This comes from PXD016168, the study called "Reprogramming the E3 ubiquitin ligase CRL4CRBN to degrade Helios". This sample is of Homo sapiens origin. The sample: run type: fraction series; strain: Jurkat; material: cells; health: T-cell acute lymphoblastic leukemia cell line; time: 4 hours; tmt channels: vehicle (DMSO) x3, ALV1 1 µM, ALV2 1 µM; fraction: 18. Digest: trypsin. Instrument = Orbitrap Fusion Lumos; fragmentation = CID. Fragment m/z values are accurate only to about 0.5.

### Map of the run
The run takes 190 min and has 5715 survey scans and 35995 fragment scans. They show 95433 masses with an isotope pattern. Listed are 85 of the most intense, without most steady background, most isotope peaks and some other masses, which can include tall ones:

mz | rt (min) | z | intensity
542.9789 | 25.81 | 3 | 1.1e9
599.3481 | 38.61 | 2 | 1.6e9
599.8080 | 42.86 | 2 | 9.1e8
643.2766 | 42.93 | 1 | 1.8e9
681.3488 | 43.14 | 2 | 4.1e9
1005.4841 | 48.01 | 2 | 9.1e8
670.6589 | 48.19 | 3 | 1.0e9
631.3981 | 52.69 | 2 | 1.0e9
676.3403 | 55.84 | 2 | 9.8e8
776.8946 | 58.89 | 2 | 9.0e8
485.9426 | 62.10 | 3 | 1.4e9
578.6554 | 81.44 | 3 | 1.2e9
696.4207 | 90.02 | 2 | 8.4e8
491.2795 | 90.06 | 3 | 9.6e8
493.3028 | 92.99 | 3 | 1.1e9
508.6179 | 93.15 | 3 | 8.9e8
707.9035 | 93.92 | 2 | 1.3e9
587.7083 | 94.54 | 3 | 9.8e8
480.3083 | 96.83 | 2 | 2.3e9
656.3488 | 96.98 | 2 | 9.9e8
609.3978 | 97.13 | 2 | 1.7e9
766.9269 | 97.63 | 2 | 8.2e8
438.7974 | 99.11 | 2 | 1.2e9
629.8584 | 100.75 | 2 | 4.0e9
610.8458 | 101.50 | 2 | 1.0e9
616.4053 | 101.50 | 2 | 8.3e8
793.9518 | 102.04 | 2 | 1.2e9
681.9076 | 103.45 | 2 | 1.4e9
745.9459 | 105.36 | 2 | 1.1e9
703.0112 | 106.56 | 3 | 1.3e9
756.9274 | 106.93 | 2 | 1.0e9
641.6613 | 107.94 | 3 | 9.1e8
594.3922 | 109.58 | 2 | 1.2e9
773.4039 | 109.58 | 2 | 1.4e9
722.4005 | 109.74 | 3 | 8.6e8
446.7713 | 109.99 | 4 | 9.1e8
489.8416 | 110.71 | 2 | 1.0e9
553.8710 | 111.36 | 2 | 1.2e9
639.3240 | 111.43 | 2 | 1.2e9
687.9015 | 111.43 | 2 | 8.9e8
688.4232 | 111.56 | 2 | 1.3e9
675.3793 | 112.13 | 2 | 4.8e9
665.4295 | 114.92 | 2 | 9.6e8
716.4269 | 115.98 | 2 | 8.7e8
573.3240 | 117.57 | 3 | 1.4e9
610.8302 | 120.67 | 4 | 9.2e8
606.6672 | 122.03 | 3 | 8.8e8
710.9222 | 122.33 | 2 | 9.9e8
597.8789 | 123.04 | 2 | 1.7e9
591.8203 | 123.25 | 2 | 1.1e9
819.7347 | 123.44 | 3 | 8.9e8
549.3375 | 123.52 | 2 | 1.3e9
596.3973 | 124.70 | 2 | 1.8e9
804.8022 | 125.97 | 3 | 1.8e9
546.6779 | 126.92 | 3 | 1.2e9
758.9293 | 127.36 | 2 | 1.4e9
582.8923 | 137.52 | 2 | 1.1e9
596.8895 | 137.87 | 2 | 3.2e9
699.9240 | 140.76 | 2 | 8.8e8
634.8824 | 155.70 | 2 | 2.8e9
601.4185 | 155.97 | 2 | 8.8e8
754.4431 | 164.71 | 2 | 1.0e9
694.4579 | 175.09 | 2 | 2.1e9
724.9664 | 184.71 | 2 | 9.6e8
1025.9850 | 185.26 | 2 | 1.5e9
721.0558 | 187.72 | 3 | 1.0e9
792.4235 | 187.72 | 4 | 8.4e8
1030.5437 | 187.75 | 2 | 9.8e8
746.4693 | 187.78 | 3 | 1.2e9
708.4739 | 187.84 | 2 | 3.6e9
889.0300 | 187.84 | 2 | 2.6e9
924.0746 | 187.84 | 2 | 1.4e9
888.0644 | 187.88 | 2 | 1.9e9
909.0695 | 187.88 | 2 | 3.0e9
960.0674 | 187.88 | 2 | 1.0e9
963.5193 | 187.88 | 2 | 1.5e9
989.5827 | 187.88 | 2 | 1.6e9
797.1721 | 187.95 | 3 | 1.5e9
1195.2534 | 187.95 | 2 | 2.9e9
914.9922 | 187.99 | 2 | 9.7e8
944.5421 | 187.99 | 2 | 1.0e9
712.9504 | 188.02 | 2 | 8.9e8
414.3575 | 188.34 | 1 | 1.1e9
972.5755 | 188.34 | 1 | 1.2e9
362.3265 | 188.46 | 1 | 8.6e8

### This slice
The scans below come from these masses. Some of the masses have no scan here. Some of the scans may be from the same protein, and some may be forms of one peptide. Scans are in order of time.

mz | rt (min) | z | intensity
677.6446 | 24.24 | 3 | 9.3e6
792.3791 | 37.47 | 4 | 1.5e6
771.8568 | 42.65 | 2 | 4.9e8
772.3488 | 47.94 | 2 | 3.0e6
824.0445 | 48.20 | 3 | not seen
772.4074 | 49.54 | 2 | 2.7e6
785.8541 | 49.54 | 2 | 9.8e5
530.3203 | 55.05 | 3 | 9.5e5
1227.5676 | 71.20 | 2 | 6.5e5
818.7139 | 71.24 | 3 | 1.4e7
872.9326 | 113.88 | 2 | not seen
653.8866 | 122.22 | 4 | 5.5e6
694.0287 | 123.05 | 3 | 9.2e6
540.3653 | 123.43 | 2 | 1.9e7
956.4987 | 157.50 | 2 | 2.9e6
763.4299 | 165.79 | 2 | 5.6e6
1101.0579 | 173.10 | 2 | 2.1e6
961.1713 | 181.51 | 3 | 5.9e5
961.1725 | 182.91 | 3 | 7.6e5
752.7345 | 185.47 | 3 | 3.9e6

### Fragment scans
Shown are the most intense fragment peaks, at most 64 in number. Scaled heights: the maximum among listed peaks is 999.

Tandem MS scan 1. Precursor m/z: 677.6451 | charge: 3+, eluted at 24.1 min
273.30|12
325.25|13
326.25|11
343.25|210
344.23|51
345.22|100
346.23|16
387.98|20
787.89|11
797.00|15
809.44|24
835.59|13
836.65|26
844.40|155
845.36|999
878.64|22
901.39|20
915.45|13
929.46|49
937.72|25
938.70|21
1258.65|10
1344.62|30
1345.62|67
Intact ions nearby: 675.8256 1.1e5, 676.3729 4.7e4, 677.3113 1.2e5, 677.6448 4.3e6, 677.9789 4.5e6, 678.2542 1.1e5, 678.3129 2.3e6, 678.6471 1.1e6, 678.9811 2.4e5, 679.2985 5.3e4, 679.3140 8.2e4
Plausible peptides: {"(+229.16)-N(+0.98)GSFGGQYSEC(+57.02)RDPAR": "likely"}
From: A-kinase anchor protein 8 (AKAP8, O43823), if the peptide is right
Marked peaks: 343.25 (y3) | 345.22 (b1) | 878.64 (b7) | 845.36 (b13++)

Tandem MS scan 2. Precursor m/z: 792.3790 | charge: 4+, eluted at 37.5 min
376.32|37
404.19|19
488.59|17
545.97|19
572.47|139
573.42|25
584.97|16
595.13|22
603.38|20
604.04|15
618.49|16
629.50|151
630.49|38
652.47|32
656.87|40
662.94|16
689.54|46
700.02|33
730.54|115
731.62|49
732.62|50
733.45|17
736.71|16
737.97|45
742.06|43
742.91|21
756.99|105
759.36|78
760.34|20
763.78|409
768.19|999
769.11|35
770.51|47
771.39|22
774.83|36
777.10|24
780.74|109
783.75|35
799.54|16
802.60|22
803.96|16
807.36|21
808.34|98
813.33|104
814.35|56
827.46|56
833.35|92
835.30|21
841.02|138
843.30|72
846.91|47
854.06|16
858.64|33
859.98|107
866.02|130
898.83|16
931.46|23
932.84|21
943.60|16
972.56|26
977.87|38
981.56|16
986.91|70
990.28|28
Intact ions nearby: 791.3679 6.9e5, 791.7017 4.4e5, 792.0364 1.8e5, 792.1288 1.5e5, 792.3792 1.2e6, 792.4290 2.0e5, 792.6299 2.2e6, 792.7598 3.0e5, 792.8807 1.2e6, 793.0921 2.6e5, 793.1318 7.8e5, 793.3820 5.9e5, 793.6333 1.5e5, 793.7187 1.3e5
Plausible peptides: no reliable match

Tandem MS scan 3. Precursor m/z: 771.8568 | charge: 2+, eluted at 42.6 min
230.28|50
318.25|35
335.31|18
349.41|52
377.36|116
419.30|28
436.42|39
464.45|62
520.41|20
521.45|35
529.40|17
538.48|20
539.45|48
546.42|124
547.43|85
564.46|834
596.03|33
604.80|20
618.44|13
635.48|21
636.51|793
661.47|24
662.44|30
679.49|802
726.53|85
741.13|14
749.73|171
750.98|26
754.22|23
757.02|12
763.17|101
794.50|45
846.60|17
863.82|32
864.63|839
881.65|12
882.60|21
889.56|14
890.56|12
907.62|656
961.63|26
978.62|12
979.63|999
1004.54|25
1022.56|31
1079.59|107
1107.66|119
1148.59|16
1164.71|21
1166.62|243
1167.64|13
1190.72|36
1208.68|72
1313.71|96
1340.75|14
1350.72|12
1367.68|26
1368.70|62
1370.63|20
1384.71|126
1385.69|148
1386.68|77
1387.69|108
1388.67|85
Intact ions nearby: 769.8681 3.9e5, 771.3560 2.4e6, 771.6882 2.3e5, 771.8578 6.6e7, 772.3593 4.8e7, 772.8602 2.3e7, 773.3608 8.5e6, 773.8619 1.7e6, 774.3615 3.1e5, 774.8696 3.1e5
Plausible peptides: {"(+229.16)-FSGDLDDQTC(+57.02)R": "confident"}
From: Lupus La protein (SSB, P05455)
Marked peaks: 335.31 (y2) | 564.46 (y4) | 679.49 (y5) | 794.50 (y6) | 907.62 (y7) | 1022.56 (y8) | 1079.59 (y9) | 1166.62 (y10) | 377.36 (b1) | 464.45 (b2) | 521.45 (b3) | 636.51 (b4) | 749.73 (b5) | 864.63 (b6) | 979.63 (b7) | 1107.66 (b8) | 1208.68 (b9) | 1368.70 (b10) | 318.25 (y2-NH3) | 419.30 (y3-NH3) | 546.42 (y4-H2O) | 661.47 (y5-H2O) | 662.44 (y5-NH3) | 889.56 (y7-H2O) | 1004.54 (y8-H2O) | 1148.59 (y10-H2O) | 618.44 (b4-H2O) | 846.60 (b6-H2O) | 961.63 (b7-H2O) | 1190.72 (b9-H2O) | 1350.72 (b10-H2O) | 349.41 (a1) | 763.17 (precursor-H2O++) | 1167.64 (y10 isotope)

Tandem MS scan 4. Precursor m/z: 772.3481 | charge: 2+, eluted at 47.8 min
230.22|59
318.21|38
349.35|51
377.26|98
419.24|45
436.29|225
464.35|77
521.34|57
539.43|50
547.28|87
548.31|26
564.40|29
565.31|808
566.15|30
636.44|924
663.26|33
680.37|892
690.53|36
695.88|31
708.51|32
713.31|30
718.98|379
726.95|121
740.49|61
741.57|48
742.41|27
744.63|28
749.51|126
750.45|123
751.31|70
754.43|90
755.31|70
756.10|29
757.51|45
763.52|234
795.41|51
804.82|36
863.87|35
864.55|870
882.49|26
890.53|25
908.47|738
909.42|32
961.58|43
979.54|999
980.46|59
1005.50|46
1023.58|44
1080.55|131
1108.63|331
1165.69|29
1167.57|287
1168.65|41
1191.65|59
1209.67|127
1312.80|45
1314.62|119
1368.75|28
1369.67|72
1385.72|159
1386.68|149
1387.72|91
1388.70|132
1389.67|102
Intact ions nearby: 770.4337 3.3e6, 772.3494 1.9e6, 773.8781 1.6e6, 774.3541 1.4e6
Against scan 3, the neutral mass is about 0.98 Da heavier. The peaks in common include scan 3's b1, b2, b3, b4, b5, b6 and b7.
Plausible peptides: {"(+229.16)-FSGDLDDQ(+0.98)TC(+57.02)R": "confident"}
From: Lupus La protein (SSB, P05455)
Marked peaks: 436.29 (y3) | 565.31 (y4) | 680.37 (y5) | 795.41 (y6) | 908.47 (y7) | 1023.58 (y8) | 1080.55 (y9) | 1167.57 (y10) | 377.26 (b1) | 464.35 (b2) | 521.34 (b3) | 636.44 (b4) | 749.51 (b5) | 864.55 (b6) | 979.54 (b7) | 1108.63 (b8) | 1209.67 (b9) | 1369.67 (b10) | 318.21 (y2-NH3) | 419.24 (y3-NH3) | 547.28 (y4-H2O) | 663.26 (y5-NH3) | 890.53 (y7-H2O) | 1005.50 (y8-H2O) | 961.58 (b7-H2O) | 1191.65 (b9-H2O) | 349.35 (a1) | 763.52 (precursor-H2O++) | 566.15 (y4 isotope) | 909.42 (y7 isotope) | 980.46 (b7 isotope) | 1168.65 (y10 isotope)

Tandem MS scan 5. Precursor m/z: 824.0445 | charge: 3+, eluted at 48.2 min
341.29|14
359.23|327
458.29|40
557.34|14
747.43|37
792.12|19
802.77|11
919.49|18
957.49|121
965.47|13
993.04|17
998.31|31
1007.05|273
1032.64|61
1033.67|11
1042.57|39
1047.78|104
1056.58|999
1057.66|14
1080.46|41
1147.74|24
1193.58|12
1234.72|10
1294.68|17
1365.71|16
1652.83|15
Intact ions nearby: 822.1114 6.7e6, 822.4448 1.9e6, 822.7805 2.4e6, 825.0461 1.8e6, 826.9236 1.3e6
Plausible peptides: {"(+229.16)-QC(+57.02)TQATLDSC(+57.02)EENM(+15.99)VVPSR": "confident"}
From: Mitotic checkpoint serine/threonine-protein kinase BUB1 (BUB1, O43683)
Marked peaks: 359.23 (y3) | 458.29 (y4) | 747.43 (b4) | 919.49 (b6) | 1032.64 (b7) | 1147.74 (b8) | 1234.72 (b9) | 957.49 (b14++) | 1007.05 (b15++) | 1056.58 (b16++) | 1047.78 (b16-H2O++) | 1033.67 (b7 isotope)

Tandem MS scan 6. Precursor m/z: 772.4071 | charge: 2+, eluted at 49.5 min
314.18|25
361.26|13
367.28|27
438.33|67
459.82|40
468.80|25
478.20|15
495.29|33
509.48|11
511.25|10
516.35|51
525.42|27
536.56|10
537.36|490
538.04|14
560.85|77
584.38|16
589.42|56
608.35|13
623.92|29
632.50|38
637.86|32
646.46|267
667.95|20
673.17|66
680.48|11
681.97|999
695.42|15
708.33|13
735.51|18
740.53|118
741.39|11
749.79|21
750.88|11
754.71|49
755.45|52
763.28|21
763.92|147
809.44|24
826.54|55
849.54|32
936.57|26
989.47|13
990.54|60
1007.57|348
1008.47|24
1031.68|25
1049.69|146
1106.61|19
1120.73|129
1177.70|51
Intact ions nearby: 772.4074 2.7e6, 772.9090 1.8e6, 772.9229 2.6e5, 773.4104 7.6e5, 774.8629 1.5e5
Plausible peptides: {"(+229.16)-HAVPTNSLAGNAY": "confident"}
From: Forkhead box protein K1 (FOXK1, P85037)
Marked peaks: 495.29 (y5) | 809.44 (y8) | 1007.57 (y10) | 438.33 (b2) | 537.36 (b3) | 735.51 (b5) | 849.54 (b6) | 936.57 (b7) | 1049.69 (b8) | 1120.73 (b9) | 646.46 (b11++) | 681.97 (b12++) | 990.54 (y10-NH3) | 1031.68 (b8-H2O) | 1008.47 (y10 isotope)

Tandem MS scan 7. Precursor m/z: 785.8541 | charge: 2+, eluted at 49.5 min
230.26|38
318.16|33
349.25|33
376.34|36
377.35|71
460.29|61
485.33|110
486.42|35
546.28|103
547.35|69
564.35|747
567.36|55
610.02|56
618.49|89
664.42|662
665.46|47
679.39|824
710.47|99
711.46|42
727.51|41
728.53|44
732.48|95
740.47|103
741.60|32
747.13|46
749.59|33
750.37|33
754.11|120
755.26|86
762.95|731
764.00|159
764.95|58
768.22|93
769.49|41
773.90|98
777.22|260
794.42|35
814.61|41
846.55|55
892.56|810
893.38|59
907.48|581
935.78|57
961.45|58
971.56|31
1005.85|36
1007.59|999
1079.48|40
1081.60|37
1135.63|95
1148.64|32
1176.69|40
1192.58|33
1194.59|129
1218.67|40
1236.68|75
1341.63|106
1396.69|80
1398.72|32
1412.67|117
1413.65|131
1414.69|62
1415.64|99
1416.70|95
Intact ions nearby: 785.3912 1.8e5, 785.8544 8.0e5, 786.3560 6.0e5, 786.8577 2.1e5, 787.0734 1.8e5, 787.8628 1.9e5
Relative to scan 3, this peptide measures about 27.99 Da heavier. Recurring here: that scan's b1, y4, y5, y6, y7 and y9. Moved by the same mass: scan 3's b4 to 664.42, b6 to 892.56, b7 to 1007.59, b8 to 1135.63, b9 to 1236.68.
Plausible peptides: {"(+229.16)-FS(+27.99)GDLDDQTC(+57.02)R": "probable"}
From: Lupus La protein (SSB, P05455)
Marked peaks: 564.35 (y4) | 679.39 (y5) | 794.42 (y6) | 907.48 (y7) | 1079.48 (y9) | 1194.59 (y10) | 377.35 (b1) | 664.42 (b4) | 892.56 (b6) | 1007.59 (b7) | 1135.63 (b8) | 1236.68 (b9) | 1396.69 (b10) | 318.16 (y2-NH3) | 546.28 (y4-H2O) | 1176.69 (y10-H2O) | 1218.67 (b9-H2O) | 349.25 (a1) | 749.59 (a5) | 777.22 (precursor-H2O++) | 665.46 (b4 isotope) | 893.38 (b6 isotope)

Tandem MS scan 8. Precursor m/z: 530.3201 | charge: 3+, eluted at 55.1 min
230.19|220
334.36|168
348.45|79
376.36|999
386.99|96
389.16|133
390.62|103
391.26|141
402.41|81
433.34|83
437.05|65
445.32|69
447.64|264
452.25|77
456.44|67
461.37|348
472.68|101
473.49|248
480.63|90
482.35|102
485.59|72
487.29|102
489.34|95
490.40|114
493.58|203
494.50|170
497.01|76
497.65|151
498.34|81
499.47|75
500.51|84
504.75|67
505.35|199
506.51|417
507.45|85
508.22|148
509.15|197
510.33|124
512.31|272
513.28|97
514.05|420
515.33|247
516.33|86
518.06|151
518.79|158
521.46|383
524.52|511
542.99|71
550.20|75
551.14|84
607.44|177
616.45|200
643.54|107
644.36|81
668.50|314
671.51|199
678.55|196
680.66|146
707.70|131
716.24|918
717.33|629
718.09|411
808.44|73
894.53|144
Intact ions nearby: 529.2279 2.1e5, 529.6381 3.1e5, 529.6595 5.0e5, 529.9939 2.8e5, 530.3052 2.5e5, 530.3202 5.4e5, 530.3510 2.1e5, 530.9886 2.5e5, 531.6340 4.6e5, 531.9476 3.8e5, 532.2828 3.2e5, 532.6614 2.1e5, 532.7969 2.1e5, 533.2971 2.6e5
Plausible peptides: {"(+229.16)-IRPVPEYQ(+0.98)K(+229.16)": "confident"}
From: Alkyldihydroxyacetonephosphate synthase, peroxisomal (AGPS, O00116)
Marked peaks: 376.36 (y1) | 505.35 (y2) | 668.50 (y3) | 894.53 (y5) | 497.65 (y6++) | 348.45 (b4++) | 461.37 (b6++) | 542.99 (b7++) | 607.44 (b8++) | 482.35 (b2-NH3) | 452.25 (b6-H2O++) | 524.52 (precursor-H2O+++)

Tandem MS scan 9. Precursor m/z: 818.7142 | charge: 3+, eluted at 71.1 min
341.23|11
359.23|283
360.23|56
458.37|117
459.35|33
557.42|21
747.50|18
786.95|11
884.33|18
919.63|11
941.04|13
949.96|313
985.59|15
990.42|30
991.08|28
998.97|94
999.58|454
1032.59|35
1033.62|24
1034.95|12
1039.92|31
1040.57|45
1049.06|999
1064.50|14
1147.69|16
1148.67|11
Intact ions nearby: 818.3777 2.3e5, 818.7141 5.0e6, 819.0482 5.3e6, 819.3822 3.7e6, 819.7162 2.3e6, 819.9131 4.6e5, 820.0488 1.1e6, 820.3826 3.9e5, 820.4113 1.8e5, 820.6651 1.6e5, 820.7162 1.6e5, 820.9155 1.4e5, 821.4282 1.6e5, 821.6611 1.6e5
Against scan 5, the neutral mass is about 15.99 Da lighter. Shared peaks include that scan's b4, b7, b8, y3 and y4. Shifted by that mass, divided by the ion's charge: that scan's b15++ to 998.97.
Plausible peptides: {"(+229.16)-QC(+57.02)TQATLDSC(+57.02)EENMVVPSR": "probable"}
From: Mitotic checkpoint serine/threonine-protein kinase BUB1 (BUB1, O43683)
Marked peaks: 359.23 (y3) | 458.37 (y4) | 557.42 (y5) | 747.50 (b4) | 1032.59 (b7) | 1147.69 (b8) | 998.97 (b15++) | 360.23 (y3 isotope) | 459.35 (y4 isotope) | 1033.62 (b7 isotope) | 1148.67 (b8 isotope)

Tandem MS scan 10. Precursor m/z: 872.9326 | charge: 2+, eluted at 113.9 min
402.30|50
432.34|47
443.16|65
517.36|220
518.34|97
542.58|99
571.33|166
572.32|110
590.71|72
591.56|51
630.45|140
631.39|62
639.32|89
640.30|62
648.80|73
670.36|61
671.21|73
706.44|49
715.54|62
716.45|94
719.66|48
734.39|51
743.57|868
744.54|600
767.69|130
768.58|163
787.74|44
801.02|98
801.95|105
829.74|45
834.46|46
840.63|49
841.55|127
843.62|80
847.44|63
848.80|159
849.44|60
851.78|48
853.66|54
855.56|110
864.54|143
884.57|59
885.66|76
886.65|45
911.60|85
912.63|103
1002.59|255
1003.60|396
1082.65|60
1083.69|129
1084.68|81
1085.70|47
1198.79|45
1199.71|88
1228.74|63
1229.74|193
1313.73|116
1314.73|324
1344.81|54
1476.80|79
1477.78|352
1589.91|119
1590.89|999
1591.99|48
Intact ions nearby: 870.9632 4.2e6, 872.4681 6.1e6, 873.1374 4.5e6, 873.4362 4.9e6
Plausible peptides: {"(+229.16)-GDDLLPAGTEDYIH": "confident"}
From: Eukaryotic translation initiation factor 1 (EIF1, P41567) (or a close relative)
Marked peaks: 432.34 (y3) | 834.46 (y7) | 1002.59 (y9) | 1228.74 (y11) | 402.30 (b2) | 517.36 (b3) | 630.45 (b4) | 743.57 (b5) | 840.63 (b6) | 911.60 (b7) | 1198.79 (b10) | 1313.73 (b11) | 1476.80 (b12) | 1589.91 (b13) | 715.54 (a5) | 518.34 (b3 isotope) | 631.39 (b4 isotope)

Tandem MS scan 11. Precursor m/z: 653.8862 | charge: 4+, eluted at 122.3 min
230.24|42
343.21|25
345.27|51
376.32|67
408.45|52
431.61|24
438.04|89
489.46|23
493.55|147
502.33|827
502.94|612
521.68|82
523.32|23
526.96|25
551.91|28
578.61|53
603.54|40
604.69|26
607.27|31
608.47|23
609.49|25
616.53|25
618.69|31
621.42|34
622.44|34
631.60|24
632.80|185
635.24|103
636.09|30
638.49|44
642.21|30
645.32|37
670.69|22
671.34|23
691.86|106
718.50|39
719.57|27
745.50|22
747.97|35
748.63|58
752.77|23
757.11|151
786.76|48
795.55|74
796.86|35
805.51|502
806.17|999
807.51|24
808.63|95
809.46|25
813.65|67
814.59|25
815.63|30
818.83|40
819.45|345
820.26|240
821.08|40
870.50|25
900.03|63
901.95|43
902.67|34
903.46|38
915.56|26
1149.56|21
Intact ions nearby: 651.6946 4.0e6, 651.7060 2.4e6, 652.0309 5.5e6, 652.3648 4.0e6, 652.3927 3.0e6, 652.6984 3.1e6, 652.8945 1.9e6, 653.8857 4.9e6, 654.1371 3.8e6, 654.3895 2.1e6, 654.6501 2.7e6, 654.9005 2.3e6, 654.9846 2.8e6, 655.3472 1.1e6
Plausible peptides: {"(+229.16)-DIK(+229.16)PENLLLDERDNLK(+229.16)": "confident"}
From: Serine/threonine-protein kinase Chk1 (CHEK1, O14757)
Marked peaks: 376.32 (y1) | 489.46 (y2) | 603.54 (y3) | 718.50 (y4) | 438.04 (y5++) | 502.33 (y6++) | 616.53 (y8++) | 757.11 (y15+++) | 345.27 (b1) | 815.63 (b3) | 521.68 (b5++) | 635.24 (b7++) | 691.86 (b8++) | 747.97 (b9++) | 805.51 (b10++) | 632.80 (b12+++)

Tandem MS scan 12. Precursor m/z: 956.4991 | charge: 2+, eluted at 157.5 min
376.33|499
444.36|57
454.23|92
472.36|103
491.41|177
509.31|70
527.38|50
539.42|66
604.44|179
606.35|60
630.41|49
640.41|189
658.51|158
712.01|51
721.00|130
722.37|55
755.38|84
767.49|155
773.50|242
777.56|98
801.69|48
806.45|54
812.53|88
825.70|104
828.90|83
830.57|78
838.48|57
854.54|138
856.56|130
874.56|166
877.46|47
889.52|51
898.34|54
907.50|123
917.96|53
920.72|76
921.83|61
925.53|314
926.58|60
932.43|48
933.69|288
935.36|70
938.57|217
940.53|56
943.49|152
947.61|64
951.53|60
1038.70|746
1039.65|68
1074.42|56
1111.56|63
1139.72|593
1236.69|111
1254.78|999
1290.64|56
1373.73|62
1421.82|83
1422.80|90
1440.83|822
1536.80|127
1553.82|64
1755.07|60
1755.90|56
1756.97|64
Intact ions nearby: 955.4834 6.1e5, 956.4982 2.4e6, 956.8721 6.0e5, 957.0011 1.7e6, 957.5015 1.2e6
Plausible peptides: {"TGLSLWDTSPSYIDK(+229.16)": "confident"}
From: Serine/threonine-protein kinase Chk1 (CHEK1, O14757)
Marked peaks: 376.33 (y1) | 491.41 (y2) | 604.44 (y3) | 767.49 (y4) | 854.54 (y5) | 951.53 (y6) | 1038.70 (y7) | 1139.72 (y8) | 1254.78 (y9) | 1440.83 (y10) | 721.00 (y10++) | 1553.82 (y11) | 777.56 (y11++) | 472.36 (b5) | 658.51 (b6) | 773.50 (b7) | 874.56 (b8) | 1421.82 (b13) | 1536.80 (b14) | 933.69 (y6-H2O) | 1236.69 (y9-H2O) | 1422.80 (y10-H2O) | 454.23 (b5-H2O) | 640.41 (b6-H2O) | 755.38 (b7-H2O) | 856.56 (b8-H2O) | 943.49 (b9-H2O) | 1290.64 (b12-H2O) | 444.36 (a5) | 630.41 (a6) | 947.61 (precursor-H2O++) | 1039.65 (y7 isotope)

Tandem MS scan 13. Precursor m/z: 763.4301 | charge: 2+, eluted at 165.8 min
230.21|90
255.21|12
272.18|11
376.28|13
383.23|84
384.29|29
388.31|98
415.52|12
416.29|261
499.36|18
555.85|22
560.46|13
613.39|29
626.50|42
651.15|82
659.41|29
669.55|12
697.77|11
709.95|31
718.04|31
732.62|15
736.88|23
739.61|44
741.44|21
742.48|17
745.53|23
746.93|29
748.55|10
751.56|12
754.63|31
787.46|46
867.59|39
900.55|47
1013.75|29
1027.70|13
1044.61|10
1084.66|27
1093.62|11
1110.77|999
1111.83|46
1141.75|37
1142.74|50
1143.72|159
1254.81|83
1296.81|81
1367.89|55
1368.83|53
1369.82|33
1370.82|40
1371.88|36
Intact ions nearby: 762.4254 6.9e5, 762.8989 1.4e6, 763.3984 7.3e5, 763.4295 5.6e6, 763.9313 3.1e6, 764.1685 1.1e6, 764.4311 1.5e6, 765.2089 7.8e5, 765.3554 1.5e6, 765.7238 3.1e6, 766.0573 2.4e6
Plausible peptides: {"(+229.16)-WPLLQC(+57.02)GGLPR": "confident"}
From: Zinc finger protein 335 (ZNF335, Q9H4Z2)
Marked peaks: 659.41 (y6) | 787.46 (y7) | 900.55 (y8) | 1013.75 (y9) | 1110.77 (y10) | 555.85 (y10++) | 416.29 (b1) | 626.50 (b3) | 739.61 (b4) | 867.59 (b5) | 1027.70 (b6) | 1084.66 (b7) | 1141.75 (b8) | 1254.81 (b9) | 388.31 (a1) | 754.63 (precursor-H2O++) | 1111.83 (y10 isotope)

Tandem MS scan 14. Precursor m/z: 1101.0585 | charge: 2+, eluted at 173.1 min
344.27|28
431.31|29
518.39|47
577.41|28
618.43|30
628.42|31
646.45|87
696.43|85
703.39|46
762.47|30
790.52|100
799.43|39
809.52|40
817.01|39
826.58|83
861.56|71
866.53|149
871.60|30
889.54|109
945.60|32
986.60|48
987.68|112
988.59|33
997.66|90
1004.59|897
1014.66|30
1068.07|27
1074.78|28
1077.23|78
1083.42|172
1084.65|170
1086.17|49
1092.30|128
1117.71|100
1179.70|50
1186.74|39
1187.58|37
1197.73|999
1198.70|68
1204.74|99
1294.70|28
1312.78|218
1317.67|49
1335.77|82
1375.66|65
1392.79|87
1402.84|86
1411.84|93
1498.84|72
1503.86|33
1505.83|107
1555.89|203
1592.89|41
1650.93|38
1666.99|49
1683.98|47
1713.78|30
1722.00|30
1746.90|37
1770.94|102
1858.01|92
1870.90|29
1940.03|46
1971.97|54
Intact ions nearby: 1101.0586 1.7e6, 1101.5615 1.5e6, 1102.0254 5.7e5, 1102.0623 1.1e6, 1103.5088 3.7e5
Plausible peptides: {"(+229.16)-NSSQGSVDLSMGLSSFISR": "confident"}
From: Forkhead box protein K1 (FOXK1, P85037)
Marked peaks: 696.43 (y6) | 809.52 (y7) | 866.53 (y8) | 997.66 (y9) | 1084.65 (y10) | 1197.73 (y11) | 1312.78 (y12) | 1411.84 (y13) | 1498.84 (y14) | 1555.89 (y15) | 1683.98 (y16) | 1770.94 (y17) | 1858.01 (y18) | 344.27 (b1) | 431.31 (b2) | 518.39 (b3) | 646.45 (b4) | 703.39 (b5) | 790.52 (b6) | 889.54 (b7) | 1004.59 (b8) | 1117.71 (b9) | 1204.74 (b10) | 1335.77 (b11) | 1392.79 (b12) | 1505.83 (b13) | 1592.89 (b14) | 1940.03 (b17) | 1179.70 (y11-H2O) | 1294.70 (y12-H2O) | 1666.99 (y16-NH3) | 628.42 (b4-H2O) | 871.60 (b7-H2O) | 986.60 (b8-H2O) | 987.68 (b8-NH3) | 1186.74 (b10-H2O) | 1317.67 (b11-H2O) | 1375.66 (b12-NH3) | 618.43 (a4) | 762.47 (a6) | 861.56 (a7) | 1092.30 (precursor-H2O++) | 988.59 (b8-NH3 isotope) | 1198.70 (y11 isotope)

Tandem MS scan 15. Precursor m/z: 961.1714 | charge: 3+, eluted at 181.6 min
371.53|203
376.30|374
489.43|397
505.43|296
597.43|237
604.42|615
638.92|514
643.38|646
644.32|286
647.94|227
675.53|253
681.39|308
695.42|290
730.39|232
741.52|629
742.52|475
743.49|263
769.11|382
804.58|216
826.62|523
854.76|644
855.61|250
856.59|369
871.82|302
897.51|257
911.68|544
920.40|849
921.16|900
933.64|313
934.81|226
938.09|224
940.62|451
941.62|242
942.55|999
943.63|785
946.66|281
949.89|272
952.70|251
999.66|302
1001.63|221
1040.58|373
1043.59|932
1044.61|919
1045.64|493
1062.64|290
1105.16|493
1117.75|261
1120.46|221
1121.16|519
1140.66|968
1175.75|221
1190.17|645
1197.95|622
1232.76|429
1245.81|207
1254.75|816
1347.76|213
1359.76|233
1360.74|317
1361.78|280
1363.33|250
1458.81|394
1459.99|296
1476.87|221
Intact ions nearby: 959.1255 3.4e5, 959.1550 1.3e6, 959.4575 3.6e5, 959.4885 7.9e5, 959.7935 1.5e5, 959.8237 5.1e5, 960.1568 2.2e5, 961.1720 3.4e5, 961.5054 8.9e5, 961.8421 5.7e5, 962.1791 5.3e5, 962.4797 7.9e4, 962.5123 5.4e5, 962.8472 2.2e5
Plausible peptides: {"(+229.16)-AS(+27.99)LNPSDTPPSVVNEDFLHDLK(+229.16)": "likely"}
From: Alkyldihydroxyacetonephosphate synthase, peroxisomal (AGPS, O00116), if the peptide is right
Marked peaks: 376.30 (y1) | 489.43 (y2) | 604.42 (y3) | 741.52 (y4) | 371.53 (y4++) | 854.76 (y5) | 1001.63 (y6) | 1245.81 (y8) | 1359.76 (y9) | 1458.81 (y10) | 871.82 (y13++) | 920.40 (y14++) | 1120.46 (y18++) | 643.38 (b4) | 942.55 (b7) | 1043.59 (b8) | 1140.66 (b9) | 644.32 (b4 isotope) | 855.61 (y5 isotope) | 1459.99 (y10 isotope)

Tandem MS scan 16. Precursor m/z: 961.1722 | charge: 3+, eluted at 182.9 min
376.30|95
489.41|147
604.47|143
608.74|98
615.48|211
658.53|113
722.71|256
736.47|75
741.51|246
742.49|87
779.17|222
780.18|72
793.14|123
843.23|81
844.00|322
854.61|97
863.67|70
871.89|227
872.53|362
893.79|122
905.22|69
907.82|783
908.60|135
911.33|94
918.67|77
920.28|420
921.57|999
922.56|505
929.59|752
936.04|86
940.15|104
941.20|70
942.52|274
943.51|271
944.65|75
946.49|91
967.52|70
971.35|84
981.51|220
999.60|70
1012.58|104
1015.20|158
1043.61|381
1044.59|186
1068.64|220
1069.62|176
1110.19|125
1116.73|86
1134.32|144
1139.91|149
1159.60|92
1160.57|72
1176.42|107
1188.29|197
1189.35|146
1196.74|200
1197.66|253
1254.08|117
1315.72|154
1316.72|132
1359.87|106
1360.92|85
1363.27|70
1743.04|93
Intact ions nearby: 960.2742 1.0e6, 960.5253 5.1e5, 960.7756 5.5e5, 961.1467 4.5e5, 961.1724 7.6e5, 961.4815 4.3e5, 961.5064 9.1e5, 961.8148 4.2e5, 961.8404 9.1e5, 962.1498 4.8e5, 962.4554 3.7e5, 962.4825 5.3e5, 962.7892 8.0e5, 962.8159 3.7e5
Plausible peptides: {"(+229.16)-ASLNPS(+27.99)DTPPSVVNEDFLHDLK(+229.16)": "likely", "(+229.16)-ASLNPSDT(+27.99)PPSVVNEDFLHDLK(+229.16)": "unlikely"}
From: Alkyldihydroxyacetonephosphate synthase, peroxisomal (AGPS, O00116)
Marked peaks, taking the likeliest candidate: 376.30 (y1) | 489.41 (y2) | 604.47 (y3) | 741.51 (y4) | 854.61 (y5) | 1116.73 (y7) | 1359.87 (y9) | 871.89 (y13++) | 920.28 (y14++) | 1134.32 (y18++) | 615.48 (b4) | 942.52 (b7) | 1043.61 (b8) | 1139.91 (b19++) | 1254.08 (b21++) | 1188.29 (b20-H2O++) | 742.49 (y4 isotope) | 1044.59 (b8 isotope) | 1360.92 (y9 isotope)

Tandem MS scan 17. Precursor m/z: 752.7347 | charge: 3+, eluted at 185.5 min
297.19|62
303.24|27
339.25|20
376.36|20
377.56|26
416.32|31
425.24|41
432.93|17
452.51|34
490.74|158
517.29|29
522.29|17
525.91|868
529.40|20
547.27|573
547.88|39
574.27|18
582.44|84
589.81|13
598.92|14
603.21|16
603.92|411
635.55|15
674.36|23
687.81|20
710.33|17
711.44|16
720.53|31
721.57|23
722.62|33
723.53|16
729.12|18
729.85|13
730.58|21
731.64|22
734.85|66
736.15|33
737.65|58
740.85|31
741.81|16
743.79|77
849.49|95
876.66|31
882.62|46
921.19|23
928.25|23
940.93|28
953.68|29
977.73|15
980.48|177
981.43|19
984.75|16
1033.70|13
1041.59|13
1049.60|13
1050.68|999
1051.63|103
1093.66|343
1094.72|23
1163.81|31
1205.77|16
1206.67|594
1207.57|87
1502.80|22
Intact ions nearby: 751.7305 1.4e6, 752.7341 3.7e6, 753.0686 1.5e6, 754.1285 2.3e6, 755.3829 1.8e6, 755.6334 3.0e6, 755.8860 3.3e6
Plausible peptides: {"(+229.16)-C(+57.02)LAC(+57.02)DMLIPAQPQLLQR": "confident"}
From: A-kinase anchor protein 8 (AKAP8, O43823)
Marked peaks: 303.24 (y2) | 416.32 (y3) | 529.40 (y4) | 882.62 (y7) | 953.68 (y8) | 1050.68 (y9) | 525.91 (y9++) | 1163.81 (y10) | 582.44 (y10++) | 849.49 (b5) | 980.48 (b6) | 490.74 (b6++) | 1093.66 (b7) | 547.27 (b7++) | 1206.67 (b8) | 603.92 (b8++) | 1502.80 (b11) | 921.19 (b14++) | 981.43 (b6 isotope) | 1051.63 (y9 isotope) | 1094.72 (b7 isotope) | 1207.57 (b8 isotope)

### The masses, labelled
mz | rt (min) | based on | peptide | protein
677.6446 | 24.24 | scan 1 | (+229.16)-N(+0.98)GSFGGQYSEC(+57.02)RDPAR (uncertain) | AKAP8, if the peptide is right
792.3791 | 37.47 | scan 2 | no label | -
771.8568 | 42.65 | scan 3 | (+229.16)-FSGDLDDQTC(+57.02)R | SSB
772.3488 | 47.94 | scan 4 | (+229.16)-FSGDLDDQ(+0.98)TC(+57.02)R | SSB
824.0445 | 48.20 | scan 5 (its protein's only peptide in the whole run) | (+229.16)-QC(+57.02)TQATLDSC(+57.02)EENM(+15.99)VVPSR | BUB1 (rests on one peptide)
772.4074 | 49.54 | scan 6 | (+229.16)-HAVPTNSLAGNAY | FOXK1
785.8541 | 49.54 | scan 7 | (+229.16)-FS(+27.99)GDLDDQTC(+57.02)R | SSB
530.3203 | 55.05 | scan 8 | (+229.16)-IRPVPEYQ(+0.98)K(+229.16) | AGPS
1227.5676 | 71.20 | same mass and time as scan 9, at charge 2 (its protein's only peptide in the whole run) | (+229.16)-QC(+57.02)TQATLDSC(+57.02)EENMVVPSR | BUB1 (rests on one peptide)
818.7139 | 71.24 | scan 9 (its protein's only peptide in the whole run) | (+229.16)-QC(+57.02)TQATLDSC(+57.02)EENMVVPSR | BUB1 (rests on one peptide)
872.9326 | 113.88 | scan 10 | (+229.16)-GDDLLPAGTEDYIH | EIF1 (or a close relative)
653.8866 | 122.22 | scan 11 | (+229.16)-DIK(+229.16)PENLLLDERDNLK(+229.16) | CHEK1
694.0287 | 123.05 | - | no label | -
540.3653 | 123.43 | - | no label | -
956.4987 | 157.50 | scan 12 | TGLSLWDTSPSYIDK(+229.16) | CHEK1
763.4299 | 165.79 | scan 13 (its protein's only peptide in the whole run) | (+229.16)-WPLLQC(+57.02)GGLPR | ZNF335 (rests on one peptide)
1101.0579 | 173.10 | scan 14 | (+229.16)-NSSQGSVDLSMGLSSFISR | FOXK1
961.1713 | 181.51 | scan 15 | (+229.16)-AS(+27.99)LNPSDTPPSVVNEDFLHDLK(+229.16) (uncertain) | AGPS, if the peptide is right
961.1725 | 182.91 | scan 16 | (+229.16)-ASLNPS(+27.99)DTPPSVVNEDFLHDLK(+229.16) (site uncertain) | AGPS
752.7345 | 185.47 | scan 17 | (+229.16)-C(+57.02)LAC(+57.02)DMLIPAQPQLLQR | AKAP8

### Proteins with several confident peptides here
- Scans 6 and 14: 2 peptides of Forkhead box protein K1 (FOXK1, P85037). These scans cover residues 128-146 and 628-640 of its 733 residues.
- Scans 8 and 16: 2 peptides of Alkyldihydroxyacetonephosphate synthase, peroxisomal (AGPS, O00116). These scans cover residues 148-169 and 381-389 of its 658 residues. Scan 15 may belong here too.
- Scans 11 and 12: 2 peptides of Serine/threonine-protein kinase Chk1 (CHEK1, O14757). These scans cover residues 130-145 and 323-337 of its 476 residues.